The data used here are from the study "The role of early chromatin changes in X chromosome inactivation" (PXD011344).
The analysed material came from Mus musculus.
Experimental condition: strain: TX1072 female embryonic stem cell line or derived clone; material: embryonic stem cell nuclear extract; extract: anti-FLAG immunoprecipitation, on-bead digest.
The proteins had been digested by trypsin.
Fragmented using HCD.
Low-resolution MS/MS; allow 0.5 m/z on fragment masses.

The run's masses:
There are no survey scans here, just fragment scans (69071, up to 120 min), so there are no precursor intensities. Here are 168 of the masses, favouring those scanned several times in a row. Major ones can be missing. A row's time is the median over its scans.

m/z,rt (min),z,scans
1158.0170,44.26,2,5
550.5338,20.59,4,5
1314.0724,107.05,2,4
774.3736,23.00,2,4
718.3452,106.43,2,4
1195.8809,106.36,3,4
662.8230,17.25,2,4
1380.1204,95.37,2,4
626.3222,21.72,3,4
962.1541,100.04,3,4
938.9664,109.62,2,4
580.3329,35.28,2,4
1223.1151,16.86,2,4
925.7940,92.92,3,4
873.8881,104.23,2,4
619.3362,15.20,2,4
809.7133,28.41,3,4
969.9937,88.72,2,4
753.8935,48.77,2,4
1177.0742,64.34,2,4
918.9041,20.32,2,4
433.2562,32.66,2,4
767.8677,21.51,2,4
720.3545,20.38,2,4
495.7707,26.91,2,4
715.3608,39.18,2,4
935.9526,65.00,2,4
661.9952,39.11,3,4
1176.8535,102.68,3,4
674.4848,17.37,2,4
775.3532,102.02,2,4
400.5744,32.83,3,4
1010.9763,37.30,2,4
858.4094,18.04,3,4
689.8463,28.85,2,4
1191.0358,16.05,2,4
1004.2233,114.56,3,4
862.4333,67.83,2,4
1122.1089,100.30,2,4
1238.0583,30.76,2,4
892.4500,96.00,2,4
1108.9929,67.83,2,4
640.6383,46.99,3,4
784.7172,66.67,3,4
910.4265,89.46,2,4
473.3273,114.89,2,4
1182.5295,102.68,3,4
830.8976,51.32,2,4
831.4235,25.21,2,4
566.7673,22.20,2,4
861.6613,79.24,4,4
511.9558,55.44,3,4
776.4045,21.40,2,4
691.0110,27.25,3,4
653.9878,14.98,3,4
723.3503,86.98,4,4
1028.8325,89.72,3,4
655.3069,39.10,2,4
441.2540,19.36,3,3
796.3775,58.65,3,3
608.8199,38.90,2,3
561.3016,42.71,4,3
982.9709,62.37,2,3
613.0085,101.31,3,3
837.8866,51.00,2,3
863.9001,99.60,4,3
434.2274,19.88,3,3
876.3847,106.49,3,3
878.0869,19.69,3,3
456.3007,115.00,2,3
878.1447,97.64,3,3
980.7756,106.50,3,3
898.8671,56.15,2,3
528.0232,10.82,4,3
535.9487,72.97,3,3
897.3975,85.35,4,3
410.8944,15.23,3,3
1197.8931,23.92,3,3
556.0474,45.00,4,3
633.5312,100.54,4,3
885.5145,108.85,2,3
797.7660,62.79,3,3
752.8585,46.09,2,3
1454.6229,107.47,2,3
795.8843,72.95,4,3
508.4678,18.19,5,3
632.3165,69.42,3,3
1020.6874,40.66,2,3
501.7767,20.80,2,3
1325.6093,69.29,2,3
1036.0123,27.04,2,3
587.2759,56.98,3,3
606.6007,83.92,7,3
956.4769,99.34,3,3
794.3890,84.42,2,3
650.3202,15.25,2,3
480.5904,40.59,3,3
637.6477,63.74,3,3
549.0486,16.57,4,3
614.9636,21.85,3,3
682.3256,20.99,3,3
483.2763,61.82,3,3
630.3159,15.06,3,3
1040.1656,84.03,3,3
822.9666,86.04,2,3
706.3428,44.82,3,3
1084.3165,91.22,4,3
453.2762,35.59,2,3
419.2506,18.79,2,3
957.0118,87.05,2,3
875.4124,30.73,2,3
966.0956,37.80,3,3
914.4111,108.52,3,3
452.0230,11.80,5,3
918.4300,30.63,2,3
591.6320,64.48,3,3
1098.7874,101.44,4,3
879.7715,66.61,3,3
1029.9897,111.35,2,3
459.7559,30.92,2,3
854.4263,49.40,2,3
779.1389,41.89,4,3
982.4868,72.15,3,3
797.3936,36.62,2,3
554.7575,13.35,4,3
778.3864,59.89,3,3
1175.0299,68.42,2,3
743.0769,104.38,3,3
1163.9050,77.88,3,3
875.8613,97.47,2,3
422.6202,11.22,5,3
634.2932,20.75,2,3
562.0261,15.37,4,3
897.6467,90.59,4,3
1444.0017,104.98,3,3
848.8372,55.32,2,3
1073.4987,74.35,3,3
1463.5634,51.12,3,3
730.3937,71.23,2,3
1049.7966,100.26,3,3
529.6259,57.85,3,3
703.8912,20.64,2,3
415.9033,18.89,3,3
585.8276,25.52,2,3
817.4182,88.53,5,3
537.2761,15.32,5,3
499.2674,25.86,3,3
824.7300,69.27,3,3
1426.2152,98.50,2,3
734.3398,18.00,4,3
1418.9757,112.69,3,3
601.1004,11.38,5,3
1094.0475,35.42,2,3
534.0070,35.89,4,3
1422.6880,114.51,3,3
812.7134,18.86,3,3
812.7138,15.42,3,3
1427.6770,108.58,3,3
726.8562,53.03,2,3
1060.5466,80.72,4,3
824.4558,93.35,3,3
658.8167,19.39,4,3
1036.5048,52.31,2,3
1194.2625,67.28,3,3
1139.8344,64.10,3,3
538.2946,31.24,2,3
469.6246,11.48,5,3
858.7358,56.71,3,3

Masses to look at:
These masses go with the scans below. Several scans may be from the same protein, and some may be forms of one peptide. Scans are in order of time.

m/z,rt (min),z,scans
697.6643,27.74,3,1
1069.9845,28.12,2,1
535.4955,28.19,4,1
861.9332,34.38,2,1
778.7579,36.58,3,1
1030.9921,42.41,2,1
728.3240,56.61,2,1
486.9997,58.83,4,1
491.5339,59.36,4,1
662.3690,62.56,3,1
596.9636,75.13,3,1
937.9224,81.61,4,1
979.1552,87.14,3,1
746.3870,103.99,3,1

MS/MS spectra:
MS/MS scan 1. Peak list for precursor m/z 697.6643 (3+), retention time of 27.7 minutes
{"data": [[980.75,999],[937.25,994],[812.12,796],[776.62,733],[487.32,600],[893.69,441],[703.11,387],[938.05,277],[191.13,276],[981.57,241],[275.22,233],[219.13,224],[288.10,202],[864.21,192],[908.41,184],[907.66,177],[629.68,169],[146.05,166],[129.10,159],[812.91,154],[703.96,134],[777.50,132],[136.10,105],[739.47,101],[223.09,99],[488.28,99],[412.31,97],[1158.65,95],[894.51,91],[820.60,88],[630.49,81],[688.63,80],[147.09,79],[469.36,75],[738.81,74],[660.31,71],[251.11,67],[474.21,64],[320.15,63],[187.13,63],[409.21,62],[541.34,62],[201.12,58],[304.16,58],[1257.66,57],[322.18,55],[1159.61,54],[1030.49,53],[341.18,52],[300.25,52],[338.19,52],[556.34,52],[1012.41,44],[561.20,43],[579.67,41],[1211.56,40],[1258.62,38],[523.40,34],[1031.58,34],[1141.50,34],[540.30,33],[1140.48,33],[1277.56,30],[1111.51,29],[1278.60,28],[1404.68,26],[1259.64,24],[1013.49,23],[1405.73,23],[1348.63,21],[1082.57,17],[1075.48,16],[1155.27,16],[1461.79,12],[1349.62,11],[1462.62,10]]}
Putative IDs:
1. MSSYAFFVQTCREEHKK (99%)
From: High mobility group protein B1 (Hmgb1, P63158) (or a close relative)
Explained peaks: 980.75 y16++; 937.25 y15++; 812.12 y13++; 776.62 y12++; 893.69 y14++; 703.11 y11++; 191.13 a2; 275.22 y2; 219.13 b2; 288.10 b3-H2O; 629.68 y10++; 129.10 y1-H2O; 136.10 imm(Y); 412.31 y3; 1158.65 y9; 469.36 b4; 541.34 y4; 201.12 b2-H2O; 1257.66 y10; 1159.61 y9 13C; 1030.49 y8; 579.67 y9++; 1258.62 y10 13C; 1031.58 y8 13C; 1141.50 y9-NH3; 540.30 b5; 1404.68 y11; 1405.73 y11 13C

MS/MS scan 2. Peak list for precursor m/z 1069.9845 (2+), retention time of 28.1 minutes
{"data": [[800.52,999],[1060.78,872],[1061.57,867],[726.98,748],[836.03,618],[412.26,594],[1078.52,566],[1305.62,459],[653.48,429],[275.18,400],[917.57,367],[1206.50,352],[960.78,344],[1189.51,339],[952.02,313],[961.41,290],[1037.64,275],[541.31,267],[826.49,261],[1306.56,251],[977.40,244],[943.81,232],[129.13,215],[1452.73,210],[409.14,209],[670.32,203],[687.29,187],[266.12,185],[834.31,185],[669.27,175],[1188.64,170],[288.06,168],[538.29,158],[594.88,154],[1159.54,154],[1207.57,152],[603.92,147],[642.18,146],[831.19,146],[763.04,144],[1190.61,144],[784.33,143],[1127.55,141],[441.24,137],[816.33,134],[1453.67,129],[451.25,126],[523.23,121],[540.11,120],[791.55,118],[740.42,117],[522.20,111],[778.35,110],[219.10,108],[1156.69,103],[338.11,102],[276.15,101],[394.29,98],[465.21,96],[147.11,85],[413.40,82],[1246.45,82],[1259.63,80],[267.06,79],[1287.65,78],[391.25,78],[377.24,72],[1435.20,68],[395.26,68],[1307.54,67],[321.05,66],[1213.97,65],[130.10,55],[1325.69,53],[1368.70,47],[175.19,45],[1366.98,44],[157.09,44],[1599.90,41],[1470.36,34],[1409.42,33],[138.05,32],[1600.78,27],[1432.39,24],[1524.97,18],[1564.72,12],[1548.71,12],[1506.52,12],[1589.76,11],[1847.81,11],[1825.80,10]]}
Relative to scan 1, this peptide measures about 47.98 Da heavier. Shared peaks include that scan's b2, y2, y3 and y4. Shifted by that mass, divided by the ion's charge: scan 1's y8 to 1078.52, y9 to 1206.50, y9++ to 603.92, y10 to 1305.62, y10++ to 653.48.
Putative IDs:
1. MSSYAFFVQTC(triox)REEHKK (90%)
From: High mobility group protein B1 (Hmgb1, P63158) (or a close relative)
Explained peaks: 800.52 y12++; 1060.78 prec-H2O++; 726.98 y11++; 836.03 y13++; 412.26 y3; 1078.52 y8; 1305.62 y10; 653.48 y10++; 275.18 y2; 917.57 y14++; 1206.50 y9; 960.78 y15++; 1189.51 y9-NH3; 952.02 y15-H2O++; 541.31 y4; 826.49 y6; 1306.56 y10 13C; 977.40 y7; 129.13 y1-H2O; 1452.73 y11; 670.32 y5; 687.29 b6; 834.31 b7; 669.27 b6-H2O; 1188.64 y9-H2O; 288.06 b3-H2O; 594.88 y9-H2O++; 1207.57 y9 13C; 603.92 y9++; 1190.61 y9-NH3 13C; 441.24 a4; 816.33 b7-H2O; 1453.67 y11 13C; 451.25 b4-H2O; 523.23 y4-H2O or b5-NH3; 540.11 b5 or y8++; 791.55 y12-H2O++ or b13-NH3++; 522.20 b5-H2O; 219.10 b2; 394.29 y3-H2O; 147.11 y1; 413.40 y3 13C; 1287.65 y10-H2O; 1599.90 y12; 1600.78 y12 13C; 1847.81 b15-NH3

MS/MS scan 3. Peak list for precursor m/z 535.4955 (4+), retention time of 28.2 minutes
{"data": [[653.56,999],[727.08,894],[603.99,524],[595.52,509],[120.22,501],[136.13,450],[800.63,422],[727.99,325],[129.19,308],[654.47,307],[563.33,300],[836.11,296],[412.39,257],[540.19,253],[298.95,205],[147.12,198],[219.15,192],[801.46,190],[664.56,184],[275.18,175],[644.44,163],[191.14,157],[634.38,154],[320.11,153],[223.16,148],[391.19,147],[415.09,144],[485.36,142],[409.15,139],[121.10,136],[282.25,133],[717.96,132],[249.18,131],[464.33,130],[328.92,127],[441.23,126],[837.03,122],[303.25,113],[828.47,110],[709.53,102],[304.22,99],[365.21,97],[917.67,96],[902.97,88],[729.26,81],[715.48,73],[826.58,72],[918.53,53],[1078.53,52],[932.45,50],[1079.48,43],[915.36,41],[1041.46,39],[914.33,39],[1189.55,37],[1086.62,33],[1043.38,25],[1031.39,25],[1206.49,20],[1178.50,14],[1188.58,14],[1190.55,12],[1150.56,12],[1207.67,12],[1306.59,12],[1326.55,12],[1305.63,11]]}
The same neutral mass as scan 2, at another charge and at about the same time. Recurring here: that scan's y9, y9++, y10, y10++, y11++, y12++, y13++ and y14++.
Putative IDs:
1. MSSYAFFVQTC(triox)REEHKK (85%)
2. other (15%)
From: High mobility group protein B1 (Hmgb1, P63158) (or a close relative)
Explained peaks: 653.56 y10++; 727.08 y11++; 603.99 y9++; 120.22 imm(F); 136.13 imm(Y); 800.63 y12++; 129.19 y1-H2O; 836.11 y13++; 412.39 y3; 540.19 b5; 147.12 y1; 219.15 b2; 275.18 y2; 644.44 y10-H2O++; 191.14 a2; 717.96 y11-H2O++; 441.23 a4; 917.67 y14++; 826.58 y6; 1078.53 y8; 1079.48 y8 13C; 915.36 b8-H2O; 1189.55 y9-NH3; 1043.38 b9-H2O; 1206.49 y9; 1190.55 y9-NH3 13C; 1207.67 y9 13C; 1305.63 y10

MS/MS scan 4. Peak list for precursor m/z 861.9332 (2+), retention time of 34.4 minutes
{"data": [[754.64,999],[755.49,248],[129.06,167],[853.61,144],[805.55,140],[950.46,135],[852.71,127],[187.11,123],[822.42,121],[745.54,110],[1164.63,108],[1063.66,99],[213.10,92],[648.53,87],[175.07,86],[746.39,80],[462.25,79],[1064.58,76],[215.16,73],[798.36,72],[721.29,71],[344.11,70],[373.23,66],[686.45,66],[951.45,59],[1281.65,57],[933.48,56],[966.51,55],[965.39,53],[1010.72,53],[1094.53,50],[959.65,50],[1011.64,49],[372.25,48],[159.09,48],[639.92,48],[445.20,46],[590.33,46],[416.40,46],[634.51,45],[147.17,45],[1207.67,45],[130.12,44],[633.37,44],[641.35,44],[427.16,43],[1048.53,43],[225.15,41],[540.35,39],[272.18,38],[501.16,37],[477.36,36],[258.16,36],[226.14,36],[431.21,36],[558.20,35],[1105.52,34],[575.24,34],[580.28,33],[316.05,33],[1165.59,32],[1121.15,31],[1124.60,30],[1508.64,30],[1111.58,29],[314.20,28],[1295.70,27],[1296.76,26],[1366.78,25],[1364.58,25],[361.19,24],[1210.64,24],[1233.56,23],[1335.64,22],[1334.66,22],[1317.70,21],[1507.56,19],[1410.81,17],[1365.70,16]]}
Putative IDs:
1. ITPDMTLQTMKGTER selected as M+1 (99%)
From: E3 SUMO-protein ligase RanBP2 (Ranbp2, Q9ERU9)
Explained peaks: 754.64 y13++; 950.46 y8; 852.71 prec-H2O++; 187.11 a2; 822.42 y7; 745.54 y13-H2O++; 1164.63 y10; 1063.66 y9; 648.53 y11++; 175.07 y1; 462.25 y4; 1064.58 y9 13C; 215.16 b2; 721.29 y6; 951.45 y8 13C; 933.48 y8-NH3; 445.20 y4-NH3; 590.33 y5; 641.35 b6-H2O; 427.16 b4; 540.35 b5-H2O; 558.20 b5; 1165.59 y10 13C; 1295.70 y11; 1296.76 y11 13C; 1317.70 b12; 1410.81 y12

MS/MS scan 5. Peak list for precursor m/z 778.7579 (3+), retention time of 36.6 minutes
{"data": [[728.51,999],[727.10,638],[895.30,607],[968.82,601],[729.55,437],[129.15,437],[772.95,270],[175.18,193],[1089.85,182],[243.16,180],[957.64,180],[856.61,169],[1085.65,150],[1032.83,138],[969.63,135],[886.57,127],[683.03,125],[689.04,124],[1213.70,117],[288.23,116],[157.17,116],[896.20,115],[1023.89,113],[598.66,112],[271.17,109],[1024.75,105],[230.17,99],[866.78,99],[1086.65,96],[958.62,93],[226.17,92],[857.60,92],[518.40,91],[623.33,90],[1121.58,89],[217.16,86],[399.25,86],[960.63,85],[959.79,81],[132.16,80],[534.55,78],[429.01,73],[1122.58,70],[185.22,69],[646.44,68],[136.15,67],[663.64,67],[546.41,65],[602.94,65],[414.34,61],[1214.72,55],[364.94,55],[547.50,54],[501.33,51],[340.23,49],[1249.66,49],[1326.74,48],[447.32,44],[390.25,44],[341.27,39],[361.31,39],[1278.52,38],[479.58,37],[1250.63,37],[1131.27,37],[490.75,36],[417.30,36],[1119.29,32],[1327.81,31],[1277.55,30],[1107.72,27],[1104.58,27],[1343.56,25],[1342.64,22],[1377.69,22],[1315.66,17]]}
Putative IDs:
1. GVNQFGNKYIQQTKPLTLER (99%)
From: Cleavage and polyadenylation specificity factor subunit 5 (Nudt21, Q9CQF3)
Explained peaks: 728.51 y6; 727.10 y18+++; 895.30 y15++; 968.82 y16++; 729.55 y6 13C; 129.15 a2; 772.95 prec-H2O+++; 175.18 y1; 1089.85 y18++; 243.16 a3; 957.64 y8; 856.61 y7; 1085.65 y9; 1032.83 y17++; 689.04 y17+++; 1213.70 y10; 157.17 b2; 271.17 b3; 866.78 y14++; 1086.65 y9 13C; 958.62 y8 13C; 857.60 y7 13C; 518.40 y4; 1121.58 b10; 399.25 b4; 429.01 y7++; 1122.58 b10 13C; 136.15 imm(Y); 546.41 b5; 1214.72 y10 13C; 364.94 y6++; 501.33 y4-NH3; 1249.66 b11; 1326.74 y11; 479.58 y8++; 1250.63 b11 13C; 417.30 y3; 1327.81 y11 13C; 1104.58 b10-NH3; 1377.69 b12

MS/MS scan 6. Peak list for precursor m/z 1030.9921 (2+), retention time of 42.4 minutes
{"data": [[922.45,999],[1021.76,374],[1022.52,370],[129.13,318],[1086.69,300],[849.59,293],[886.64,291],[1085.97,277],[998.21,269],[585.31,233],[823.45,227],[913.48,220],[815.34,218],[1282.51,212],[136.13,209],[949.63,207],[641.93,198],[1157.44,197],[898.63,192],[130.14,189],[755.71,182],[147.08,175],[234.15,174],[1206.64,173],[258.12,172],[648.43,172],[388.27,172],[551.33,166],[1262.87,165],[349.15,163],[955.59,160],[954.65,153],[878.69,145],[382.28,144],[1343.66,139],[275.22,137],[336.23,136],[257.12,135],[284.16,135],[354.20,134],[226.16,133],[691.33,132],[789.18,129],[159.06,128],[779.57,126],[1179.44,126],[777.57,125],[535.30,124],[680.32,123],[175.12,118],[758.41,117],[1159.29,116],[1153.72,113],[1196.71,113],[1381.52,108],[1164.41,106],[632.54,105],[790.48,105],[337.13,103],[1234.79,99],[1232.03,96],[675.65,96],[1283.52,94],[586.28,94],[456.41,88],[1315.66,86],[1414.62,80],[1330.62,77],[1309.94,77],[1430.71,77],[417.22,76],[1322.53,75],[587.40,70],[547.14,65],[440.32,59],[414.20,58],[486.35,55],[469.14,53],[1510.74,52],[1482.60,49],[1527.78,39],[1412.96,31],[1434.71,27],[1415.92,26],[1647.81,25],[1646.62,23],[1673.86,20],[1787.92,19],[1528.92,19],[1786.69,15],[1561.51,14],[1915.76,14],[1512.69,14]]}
Putative IDs:
1. SSDQERYSSLEVEYLQK (99%)
From: Nuclear pore complex protein Nup133 (Nup133, Q8R0G9)
Explained peaks: 129.13 y1-H2O; 886.64 y14++; 1282.51 b11; 136.13 imm(Y); 641.93 b11++; 147.08 y1 or a2; 258.12 y2-NH3; 388.27 y3; 551.33 y4; 275.22 y2; 257.12 y2-H2O; 691.33 b12++; 779.57 y6; 680.32 y5; 175.12 b2; 1153.72 b10; 1381.52 b12; 1283.52 b11 13C; 547.14 b5; 1510.74 b13; 1482.60 a13; 1673.86 b14; 1786.69 b15

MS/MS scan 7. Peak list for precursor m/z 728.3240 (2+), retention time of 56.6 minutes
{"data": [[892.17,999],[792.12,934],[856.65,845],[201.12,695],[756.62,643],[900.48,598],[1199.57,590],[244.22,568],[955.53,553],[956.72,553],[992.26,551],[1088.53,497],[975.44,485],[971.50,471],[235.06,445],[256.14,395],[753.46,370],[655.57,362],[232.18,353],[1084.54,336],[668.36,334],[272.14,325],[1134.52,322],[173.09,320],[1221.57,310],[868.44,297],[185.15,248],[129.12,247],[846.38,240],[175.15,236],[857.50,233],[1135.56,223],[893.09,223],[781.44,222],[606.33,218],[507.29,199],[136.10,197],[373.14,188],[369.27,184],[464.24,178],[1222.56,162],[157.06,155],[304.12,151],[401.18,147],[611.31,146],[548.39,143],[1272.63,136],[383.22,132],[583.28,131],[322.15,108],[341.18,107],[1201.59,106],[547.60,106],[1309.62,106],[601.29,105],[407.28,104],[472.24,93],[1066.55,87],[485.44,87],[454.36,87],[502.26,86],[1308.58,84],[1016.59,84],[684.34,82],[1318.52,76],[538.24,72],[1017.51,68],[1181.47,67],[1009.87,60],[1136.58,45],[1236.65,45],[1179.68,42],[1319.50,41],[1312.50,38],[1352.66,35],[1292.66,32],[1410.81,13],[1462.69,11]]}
Putative IDs:
1. M(ox)SSYAFFVQTCR (99%)
From: High mobility group protein B1 (Hmgb1, P63158) (or a close relative)
Explained peaks: 900.48 y7; 971.50 y8; 235.06 b2; 753.46 y6; 1134.52 y9; 1221.57 y10; 175.15 y1; 1135.56 y9 13C; 606.33 y5; 507.29 y4; 136.10 imm(Y); 1222.56 y10 13C; 157.06 y1-H2O; 304.12 b3-H2O; 611.31 y10++; 322.15 b3; 1308.58 y11; 538.24 b5-H2O

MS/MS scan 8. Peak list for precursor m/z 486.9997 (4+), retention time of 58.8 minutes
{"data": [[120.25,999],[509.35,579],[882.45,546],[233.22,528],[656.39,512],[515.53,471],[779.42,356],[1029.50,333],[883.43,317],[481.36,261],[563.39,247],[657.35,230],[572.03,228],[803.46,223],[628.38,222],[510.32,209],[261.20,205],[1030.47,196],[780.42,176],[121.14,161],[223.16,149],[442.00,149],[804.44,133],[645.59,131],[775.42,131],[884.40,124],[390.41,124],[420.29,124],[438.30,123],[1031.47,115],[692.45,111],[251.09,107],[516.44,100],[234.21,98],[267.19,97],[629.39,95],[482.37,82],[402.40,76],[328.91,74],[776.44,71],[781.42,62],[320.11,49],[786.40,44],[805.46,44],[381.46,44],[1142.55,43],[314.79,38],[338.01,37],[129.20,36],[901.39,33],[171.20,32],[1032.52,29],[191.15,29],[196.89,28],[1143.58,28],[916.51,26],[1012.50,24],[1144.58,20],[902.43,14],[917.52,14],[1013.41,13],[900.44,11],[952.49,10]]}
Putative IDs:
1. RPPSAFFLFCSEYRPK (99%)
From: High mobility group protein B1 (Hmgb1, P63158)
Explained peaks: 120.25 imm(F); 509.35 b5; 882.45 y7; 656.39 b6; 515.53 y8++; 779.42 y6; 1029.50 y8; 883.43 y7 13C; 481.36 a5; 563.39 y4; 657.35 b6 13C; 572.03 y9++; 803.46 b7; 628.38 a6; 510.32 b5 13C; 1030.47 y8 13C; 780.42 y6 13C; 442.00 y7++; 804.44 b7 13C; 645.59 y10++; 775.42 a7; 390.41 y6++; 420.29 b4-H2O; 438.30 b4; 692.45 y5; 402.40 b7++; 328.91 b6++; 786.40 b7-NH3; 1142.55 y9; 1143.58 y9 13C; 916.51 b8; 1012.50 y8-NH3; 917.52 b8 13C; 1013.41 y8-NH3 13C

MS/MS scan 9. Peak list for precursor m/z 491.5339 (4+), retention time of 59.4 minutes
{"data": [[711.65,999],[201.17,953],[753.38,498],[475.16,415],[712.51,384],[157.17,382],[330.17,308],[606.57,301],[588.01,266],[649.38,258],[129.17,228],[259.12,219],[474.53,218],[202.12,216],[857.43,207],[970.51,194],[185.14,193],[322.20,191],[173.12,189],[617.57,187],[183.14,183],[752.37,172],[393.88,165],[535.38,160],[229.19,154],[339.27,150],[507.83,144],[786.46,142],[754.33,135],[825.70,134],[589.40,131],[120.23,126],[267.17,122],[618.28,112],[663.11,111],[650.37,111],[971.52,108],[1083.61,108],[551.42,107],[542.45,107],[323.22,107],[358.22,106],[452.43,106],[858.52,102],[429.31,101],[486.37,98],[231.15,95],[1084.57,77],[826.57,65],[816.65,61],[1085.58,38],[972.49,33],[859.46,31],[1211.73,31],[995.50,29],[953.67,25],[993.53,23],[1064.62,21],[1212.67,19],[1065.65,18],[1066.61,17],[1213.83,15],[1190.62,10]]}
Putative IDs:
1. LAEEVPLKILAHNGFVGR (99%)
From: Insulin-like growth factor 2 mRNA-binding protein 2 (Igf2bp2, Q5SF07)
Explained peaks: 711.65 y13++; 157.17 a2; 606.57 y11++; 649.38 y6; 857.43 y8; 970.51 y9; 185.14 b2; 617.57 y17+++; 752.37 b7; 393.88 y7++; 535.38 y5; 507.83 y14+++; 786.46 y7; 825.70 y15++; 589.40 b11++; 120.23 imm(F); 663.11 y12++; 650.37 y6 13C; 971.52 y9 13C; 1083.61 y10; 542.45 y10++; 858.52 y8 13C; 429.31 y8++; 1084.57 y10 13C; 816.65 y15-H2O++; 1211.73 y11; 993.53 b9; 1212.67 y11 13C

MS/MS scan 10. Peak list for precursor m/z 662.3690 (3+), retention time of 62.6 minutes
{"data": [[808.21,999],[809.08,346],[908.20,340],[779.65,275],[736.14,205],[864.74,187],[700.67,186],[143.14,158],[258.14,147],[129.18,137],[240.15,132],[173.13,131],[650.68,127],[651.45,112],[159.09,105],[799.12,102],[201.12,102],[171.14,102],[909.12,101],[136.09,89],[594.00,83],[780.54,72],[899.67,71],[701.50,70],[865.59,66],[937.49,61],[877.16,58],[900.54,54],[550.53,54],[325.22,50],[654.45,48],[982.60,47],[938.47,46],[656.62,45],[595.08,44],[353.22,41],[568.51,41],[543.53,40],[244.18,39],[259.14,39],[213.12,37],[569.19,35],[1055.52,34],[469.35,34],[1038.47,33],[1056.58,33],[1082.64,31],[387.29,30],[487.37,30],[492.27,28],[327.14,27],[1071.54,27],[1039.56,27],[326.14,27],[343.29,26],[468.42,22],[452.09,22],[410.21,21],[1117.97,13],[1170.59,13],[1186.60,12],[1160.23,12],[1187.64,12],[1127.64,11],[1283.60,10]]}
Putative IDs:
1. GLSLGSAVNSPVLFSPAGRR (99%)
From: Nuclear pore complex protein Nup133 (Nup133, Q8R0G9)
Explained peaks: 808.21 y16++; 908.20 y18++; 779.65 y15++; 736.14 y14++; 864.74 y17++; 700.67 y13++; 143.14 a2; 258.14 b3; 240.15 b3-H2O; 650.68 y12++; 171.14 b2; 594.00 y11++; 550.53 y10++; 656.62 prec-H2O+++; 353.22 b4-H2O; 492.27 b11++; 410.21 b5-H2O; 1186.60 y11; 1187.64 y11 13C

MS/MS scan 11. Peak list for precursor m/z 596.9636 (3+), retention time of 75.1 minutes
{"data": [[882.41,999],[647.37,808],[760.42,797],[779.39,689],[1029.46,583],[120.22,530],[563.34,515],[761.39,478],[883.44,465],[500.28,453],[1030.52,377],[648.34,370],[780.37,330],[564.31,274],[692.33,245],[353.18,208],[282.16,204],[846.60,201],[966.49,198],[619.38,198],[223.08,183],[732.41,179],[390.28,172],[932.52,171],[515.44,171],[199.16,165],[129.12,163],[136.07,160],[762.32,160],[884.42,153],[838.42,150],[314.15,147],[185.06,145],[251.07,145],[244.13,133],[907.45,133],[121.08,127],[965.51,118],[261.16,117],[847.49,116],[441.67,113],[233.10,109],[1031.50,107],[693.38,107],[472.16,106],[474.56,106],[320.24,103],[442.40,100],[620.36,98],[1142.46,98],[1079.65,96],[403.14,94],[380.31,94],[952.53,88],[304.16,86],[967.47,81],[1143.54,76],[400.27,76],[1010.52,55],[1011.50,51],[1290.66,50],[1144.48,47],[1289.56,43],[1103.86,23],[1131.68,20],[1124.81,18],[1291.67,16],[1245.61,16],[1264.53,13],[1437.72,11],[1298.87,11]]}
Relative to scan 8, the neutral mass is about 156.10 Da lighter. Recurring here: scan 8's y5, y6, y6++, y7, y7++, y8, y8++ and y9. Moved by the same mass: that scan's b4 to 282.16 (b3 here), b5 to 353.18 (b4 here), b6 to 500.28 (b5 here), b7 to 647.37 (b6 here), b8 to 760.42 (b7 here).
Putative IDs:
1. PPSAFFLFCSEYRPK (98%)
From: High mobility group protein B1 (Hmgb1, P63158)
Explained peaks: 882.41 y7; 647.37 b6; 760.42 b7; 779.39 y6; 1029.46 y8; 120.22 imm(F); 563.34 y4; 761.39 b7 13C; 883.44 y7 13C; 500.28 b5; 1030.52 y8 13C; 648.34 b6 13C; 780.37 y6 13C; 692.33 y5; 353.18 b4; 282.16 b3; 846.60 y14++; 619.38 a6; 390.28 y6++; 515.44 y8++; 129.12 y1-H2O; 136.07 imm(Y); 244.13 y2; 907.45 b8; 441.67 y7++; 693.38 y5 13C; 1142.46 y9; 1143.54 y9 13C; 400.27 y3; 1010.52 b9; 1289.56 y10

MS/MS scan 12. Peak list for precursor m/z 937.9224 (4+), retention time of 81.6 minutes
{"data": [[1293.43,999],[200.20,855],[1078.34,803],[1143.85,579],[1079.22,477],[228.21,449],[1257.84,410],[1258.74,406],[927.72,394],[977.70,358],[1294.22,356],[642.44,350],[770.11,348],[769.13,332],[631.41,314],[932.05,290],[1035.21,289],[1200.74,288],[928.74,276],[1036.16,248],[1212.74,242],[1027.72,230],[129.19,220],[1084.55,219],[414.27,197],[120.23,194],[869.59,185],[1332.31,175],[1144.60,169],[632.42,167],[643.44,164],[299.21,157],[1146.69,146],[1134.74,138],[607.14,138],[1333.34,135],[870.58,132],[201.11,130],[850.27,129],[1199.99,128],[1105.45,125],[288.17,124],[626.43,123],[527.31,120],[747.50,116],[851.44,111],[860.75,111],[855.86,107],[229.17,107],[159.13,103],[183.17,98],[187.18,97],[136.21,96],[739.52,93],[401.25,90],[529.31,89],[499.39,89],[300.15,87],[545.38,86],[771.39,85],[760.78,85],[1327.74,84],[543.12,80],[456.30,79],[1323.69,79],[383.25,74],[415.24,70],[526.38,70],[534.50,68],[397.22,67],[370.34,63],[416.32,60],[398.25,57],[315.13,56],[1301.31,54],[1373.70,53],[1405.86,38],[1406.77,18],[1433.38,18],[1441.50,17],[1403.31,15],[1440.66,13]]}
Putative IDs:
1. ADTLKLPPTFFCGVCSDTDEDNGNGEDFQSELRK (98%)
From: E3 SUMO-protein ligase RanBP2 (Ranbp2, Q9ERU9)
Explained peaks: 1078.34 y19++; 977.70 y17++; 642.44 b6; 1035.21 y18++; 129.19 y1-H2O; 1084.55 b10; 120.23 imm(F); 869.59 y15++; 643.44 b6 13C; 288.17 b3; 527.31 y4-H2O; 747.50 y13++; 159.13 a2; 187.18 b2; 739.52 b7; 401.25 b4; 529.31 b5; 545.38 y4; 543.12 b10++; 383.25 b4-H2O; 370.34 b7++; 1373.70 b13-H2O

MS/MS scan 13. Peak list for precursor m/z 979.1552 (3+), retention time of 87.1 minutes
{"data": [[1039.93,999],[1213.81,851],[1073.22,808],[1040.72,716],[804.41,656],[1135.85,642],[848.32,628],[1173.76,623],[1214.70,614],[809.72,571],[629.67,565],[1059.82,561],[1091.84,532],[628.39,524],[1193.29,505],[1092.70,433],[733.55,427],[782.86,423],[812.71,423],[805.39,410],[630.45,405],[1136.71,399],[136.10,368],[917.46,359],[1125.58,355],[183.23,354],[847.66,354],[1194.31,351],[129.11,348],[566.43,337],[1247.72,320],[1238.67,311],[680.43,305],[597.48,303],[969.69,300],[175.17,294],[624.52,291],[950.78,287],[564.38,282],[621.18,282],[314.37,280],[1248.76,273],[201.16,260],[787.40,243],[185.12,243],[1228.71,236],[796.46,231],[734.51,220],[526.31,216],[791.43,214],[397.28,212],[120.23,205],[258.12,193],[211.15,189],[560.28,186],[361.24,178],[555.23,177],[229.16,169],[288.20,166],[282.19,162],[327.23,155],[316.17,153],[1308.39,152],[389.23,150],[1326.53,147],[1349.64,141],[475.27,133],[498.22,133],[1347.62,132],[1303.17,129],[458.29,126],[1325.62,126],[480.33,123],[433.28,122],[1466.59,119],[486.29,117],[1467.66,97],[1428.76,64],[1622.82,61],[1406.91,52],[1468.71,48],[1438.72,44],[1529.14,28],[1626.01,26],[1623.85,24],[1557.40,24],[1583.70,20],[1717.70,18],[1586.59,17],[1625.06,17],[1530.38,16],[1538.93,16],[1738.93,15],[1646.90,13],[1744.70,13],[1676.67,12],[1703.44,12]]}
Putative IDs: not identified

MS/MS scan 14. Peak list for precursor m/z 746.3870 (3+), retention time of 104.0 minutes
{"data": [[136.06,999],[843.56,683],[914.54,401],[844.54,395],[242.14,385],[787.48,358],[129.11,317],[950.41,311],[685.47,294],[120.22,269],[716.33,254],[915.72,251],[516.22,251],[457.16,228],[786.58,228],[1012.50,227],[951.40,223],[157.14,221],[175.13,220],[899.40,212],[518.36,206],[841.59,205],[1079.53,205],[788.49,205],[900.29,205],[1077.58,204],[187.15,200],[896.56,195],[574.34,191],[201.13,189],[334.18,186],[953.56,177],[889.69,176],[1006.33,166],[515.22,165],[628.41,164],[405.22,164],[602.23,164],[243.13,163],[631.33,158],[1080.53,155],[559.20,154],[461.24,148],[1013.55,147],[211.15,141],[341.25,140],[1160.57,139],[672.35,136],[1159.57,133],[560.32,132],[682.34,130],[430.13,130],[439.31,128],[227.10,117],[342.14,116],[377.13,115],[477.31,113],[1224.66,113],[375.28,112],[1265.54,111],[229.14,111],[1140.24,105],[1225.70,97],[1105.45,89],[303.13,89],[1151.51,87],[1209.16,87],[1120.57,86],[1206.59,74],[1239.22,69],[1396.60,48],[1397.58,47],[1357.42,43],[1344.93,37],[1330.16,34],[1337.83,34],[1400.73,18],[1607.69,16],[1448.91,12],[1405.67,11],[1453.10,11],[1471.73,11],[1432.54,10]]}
Putative IDs:
1. IQVPNCDEIFYAGTGNLLLR selected as M+1 (98%)
From: Coatomer subunit alpha (Copa, Q8CIE6)
Explained peaks: 136.06 imm(Y); 843.56 y8; 914.54 y9; 844.54 y8 13C; 242.14 b2; 685.47 y6; 120.22 imm(F); 915.72 y9 13C; 786.58 y7; 1012.50 b9; 157.14 y1-H2O; 175.13 y1; 899.40 b8; 1077.58 y10; 896.56 y9-H2O; 201.13 y3++; 628.41 y5; 1013.55 b9 13C; 341.25 b3; 1159.57 b10; 1224.66 y11; 1225.70 y11 13C; 1206.59 y11-H2O; 1337.83 y12

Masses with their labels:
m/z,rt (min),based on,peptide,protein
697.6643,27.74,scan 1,MSSYAFFVQTCREEHKK,Hmgb1 (or a close relative)
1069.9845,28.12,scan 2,MSSYAFFVQTC(triox)REEHKK,Hmgb1 (or a close relative)
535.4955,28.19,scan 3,MSSYAFFVQTC(triox)REEHKK,Hmgb1 (or a close relative)
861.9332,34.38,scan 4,ITPDMTLQTMKGTER selected as M+1,Ranbp2
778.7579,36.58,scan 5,GVNQFGNKYIQQTKPLTLER,Nudt21
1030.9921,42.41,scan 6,SSDQERYSSLEVEYLQK,Nup133
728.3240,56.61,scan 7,M(ox)SSYAFFVQTCR,Hmgb1 (or a close relative)
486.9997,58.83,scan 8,RPPSAFFLFCSEYRPK,Hmgb1
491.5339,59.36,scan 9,LAEEVPLKILAHNGFVGR,Igf2bp2
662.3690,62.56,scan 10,GLSLGSAVNSPVLFSPAGRR,Nup133
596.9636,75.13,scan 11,PPSAFFLFCSEYRPK,Hmgb1
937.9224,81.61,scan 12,ADTLKLPPTFFCGVCSDTDEDNGNGEDFQSELRK,Ranbp2
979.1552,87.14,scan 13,unknown,-
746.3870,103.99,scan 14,IQVPNCDEIFYAGTGNLLLR selected as M+1,Copa

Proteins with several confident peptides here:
- Scans 1, 2, 3, 7, 8 and 11: 4 peptides of High mobility group protein B1 (Hmgb1, P63158). These scans cover residues 13-29 and 97-112 of its 215 residues. 2 of the peptides could also come from a close relative.
- Scans 4 and 12: 2 peptides of E3 SUMO-protein ligase RanBP2 (Ranbp2, Q9ERU9). These scans cover residues 2223-2237 and 2561-2594 of its 3053 residues.
- Scans 6 and 10: 2 peptides of Nuclear pore complex protein Nup133 (Nup133, Q8R0G9). These scans cover residues 35-54 and 825-841 of its 1155 residues.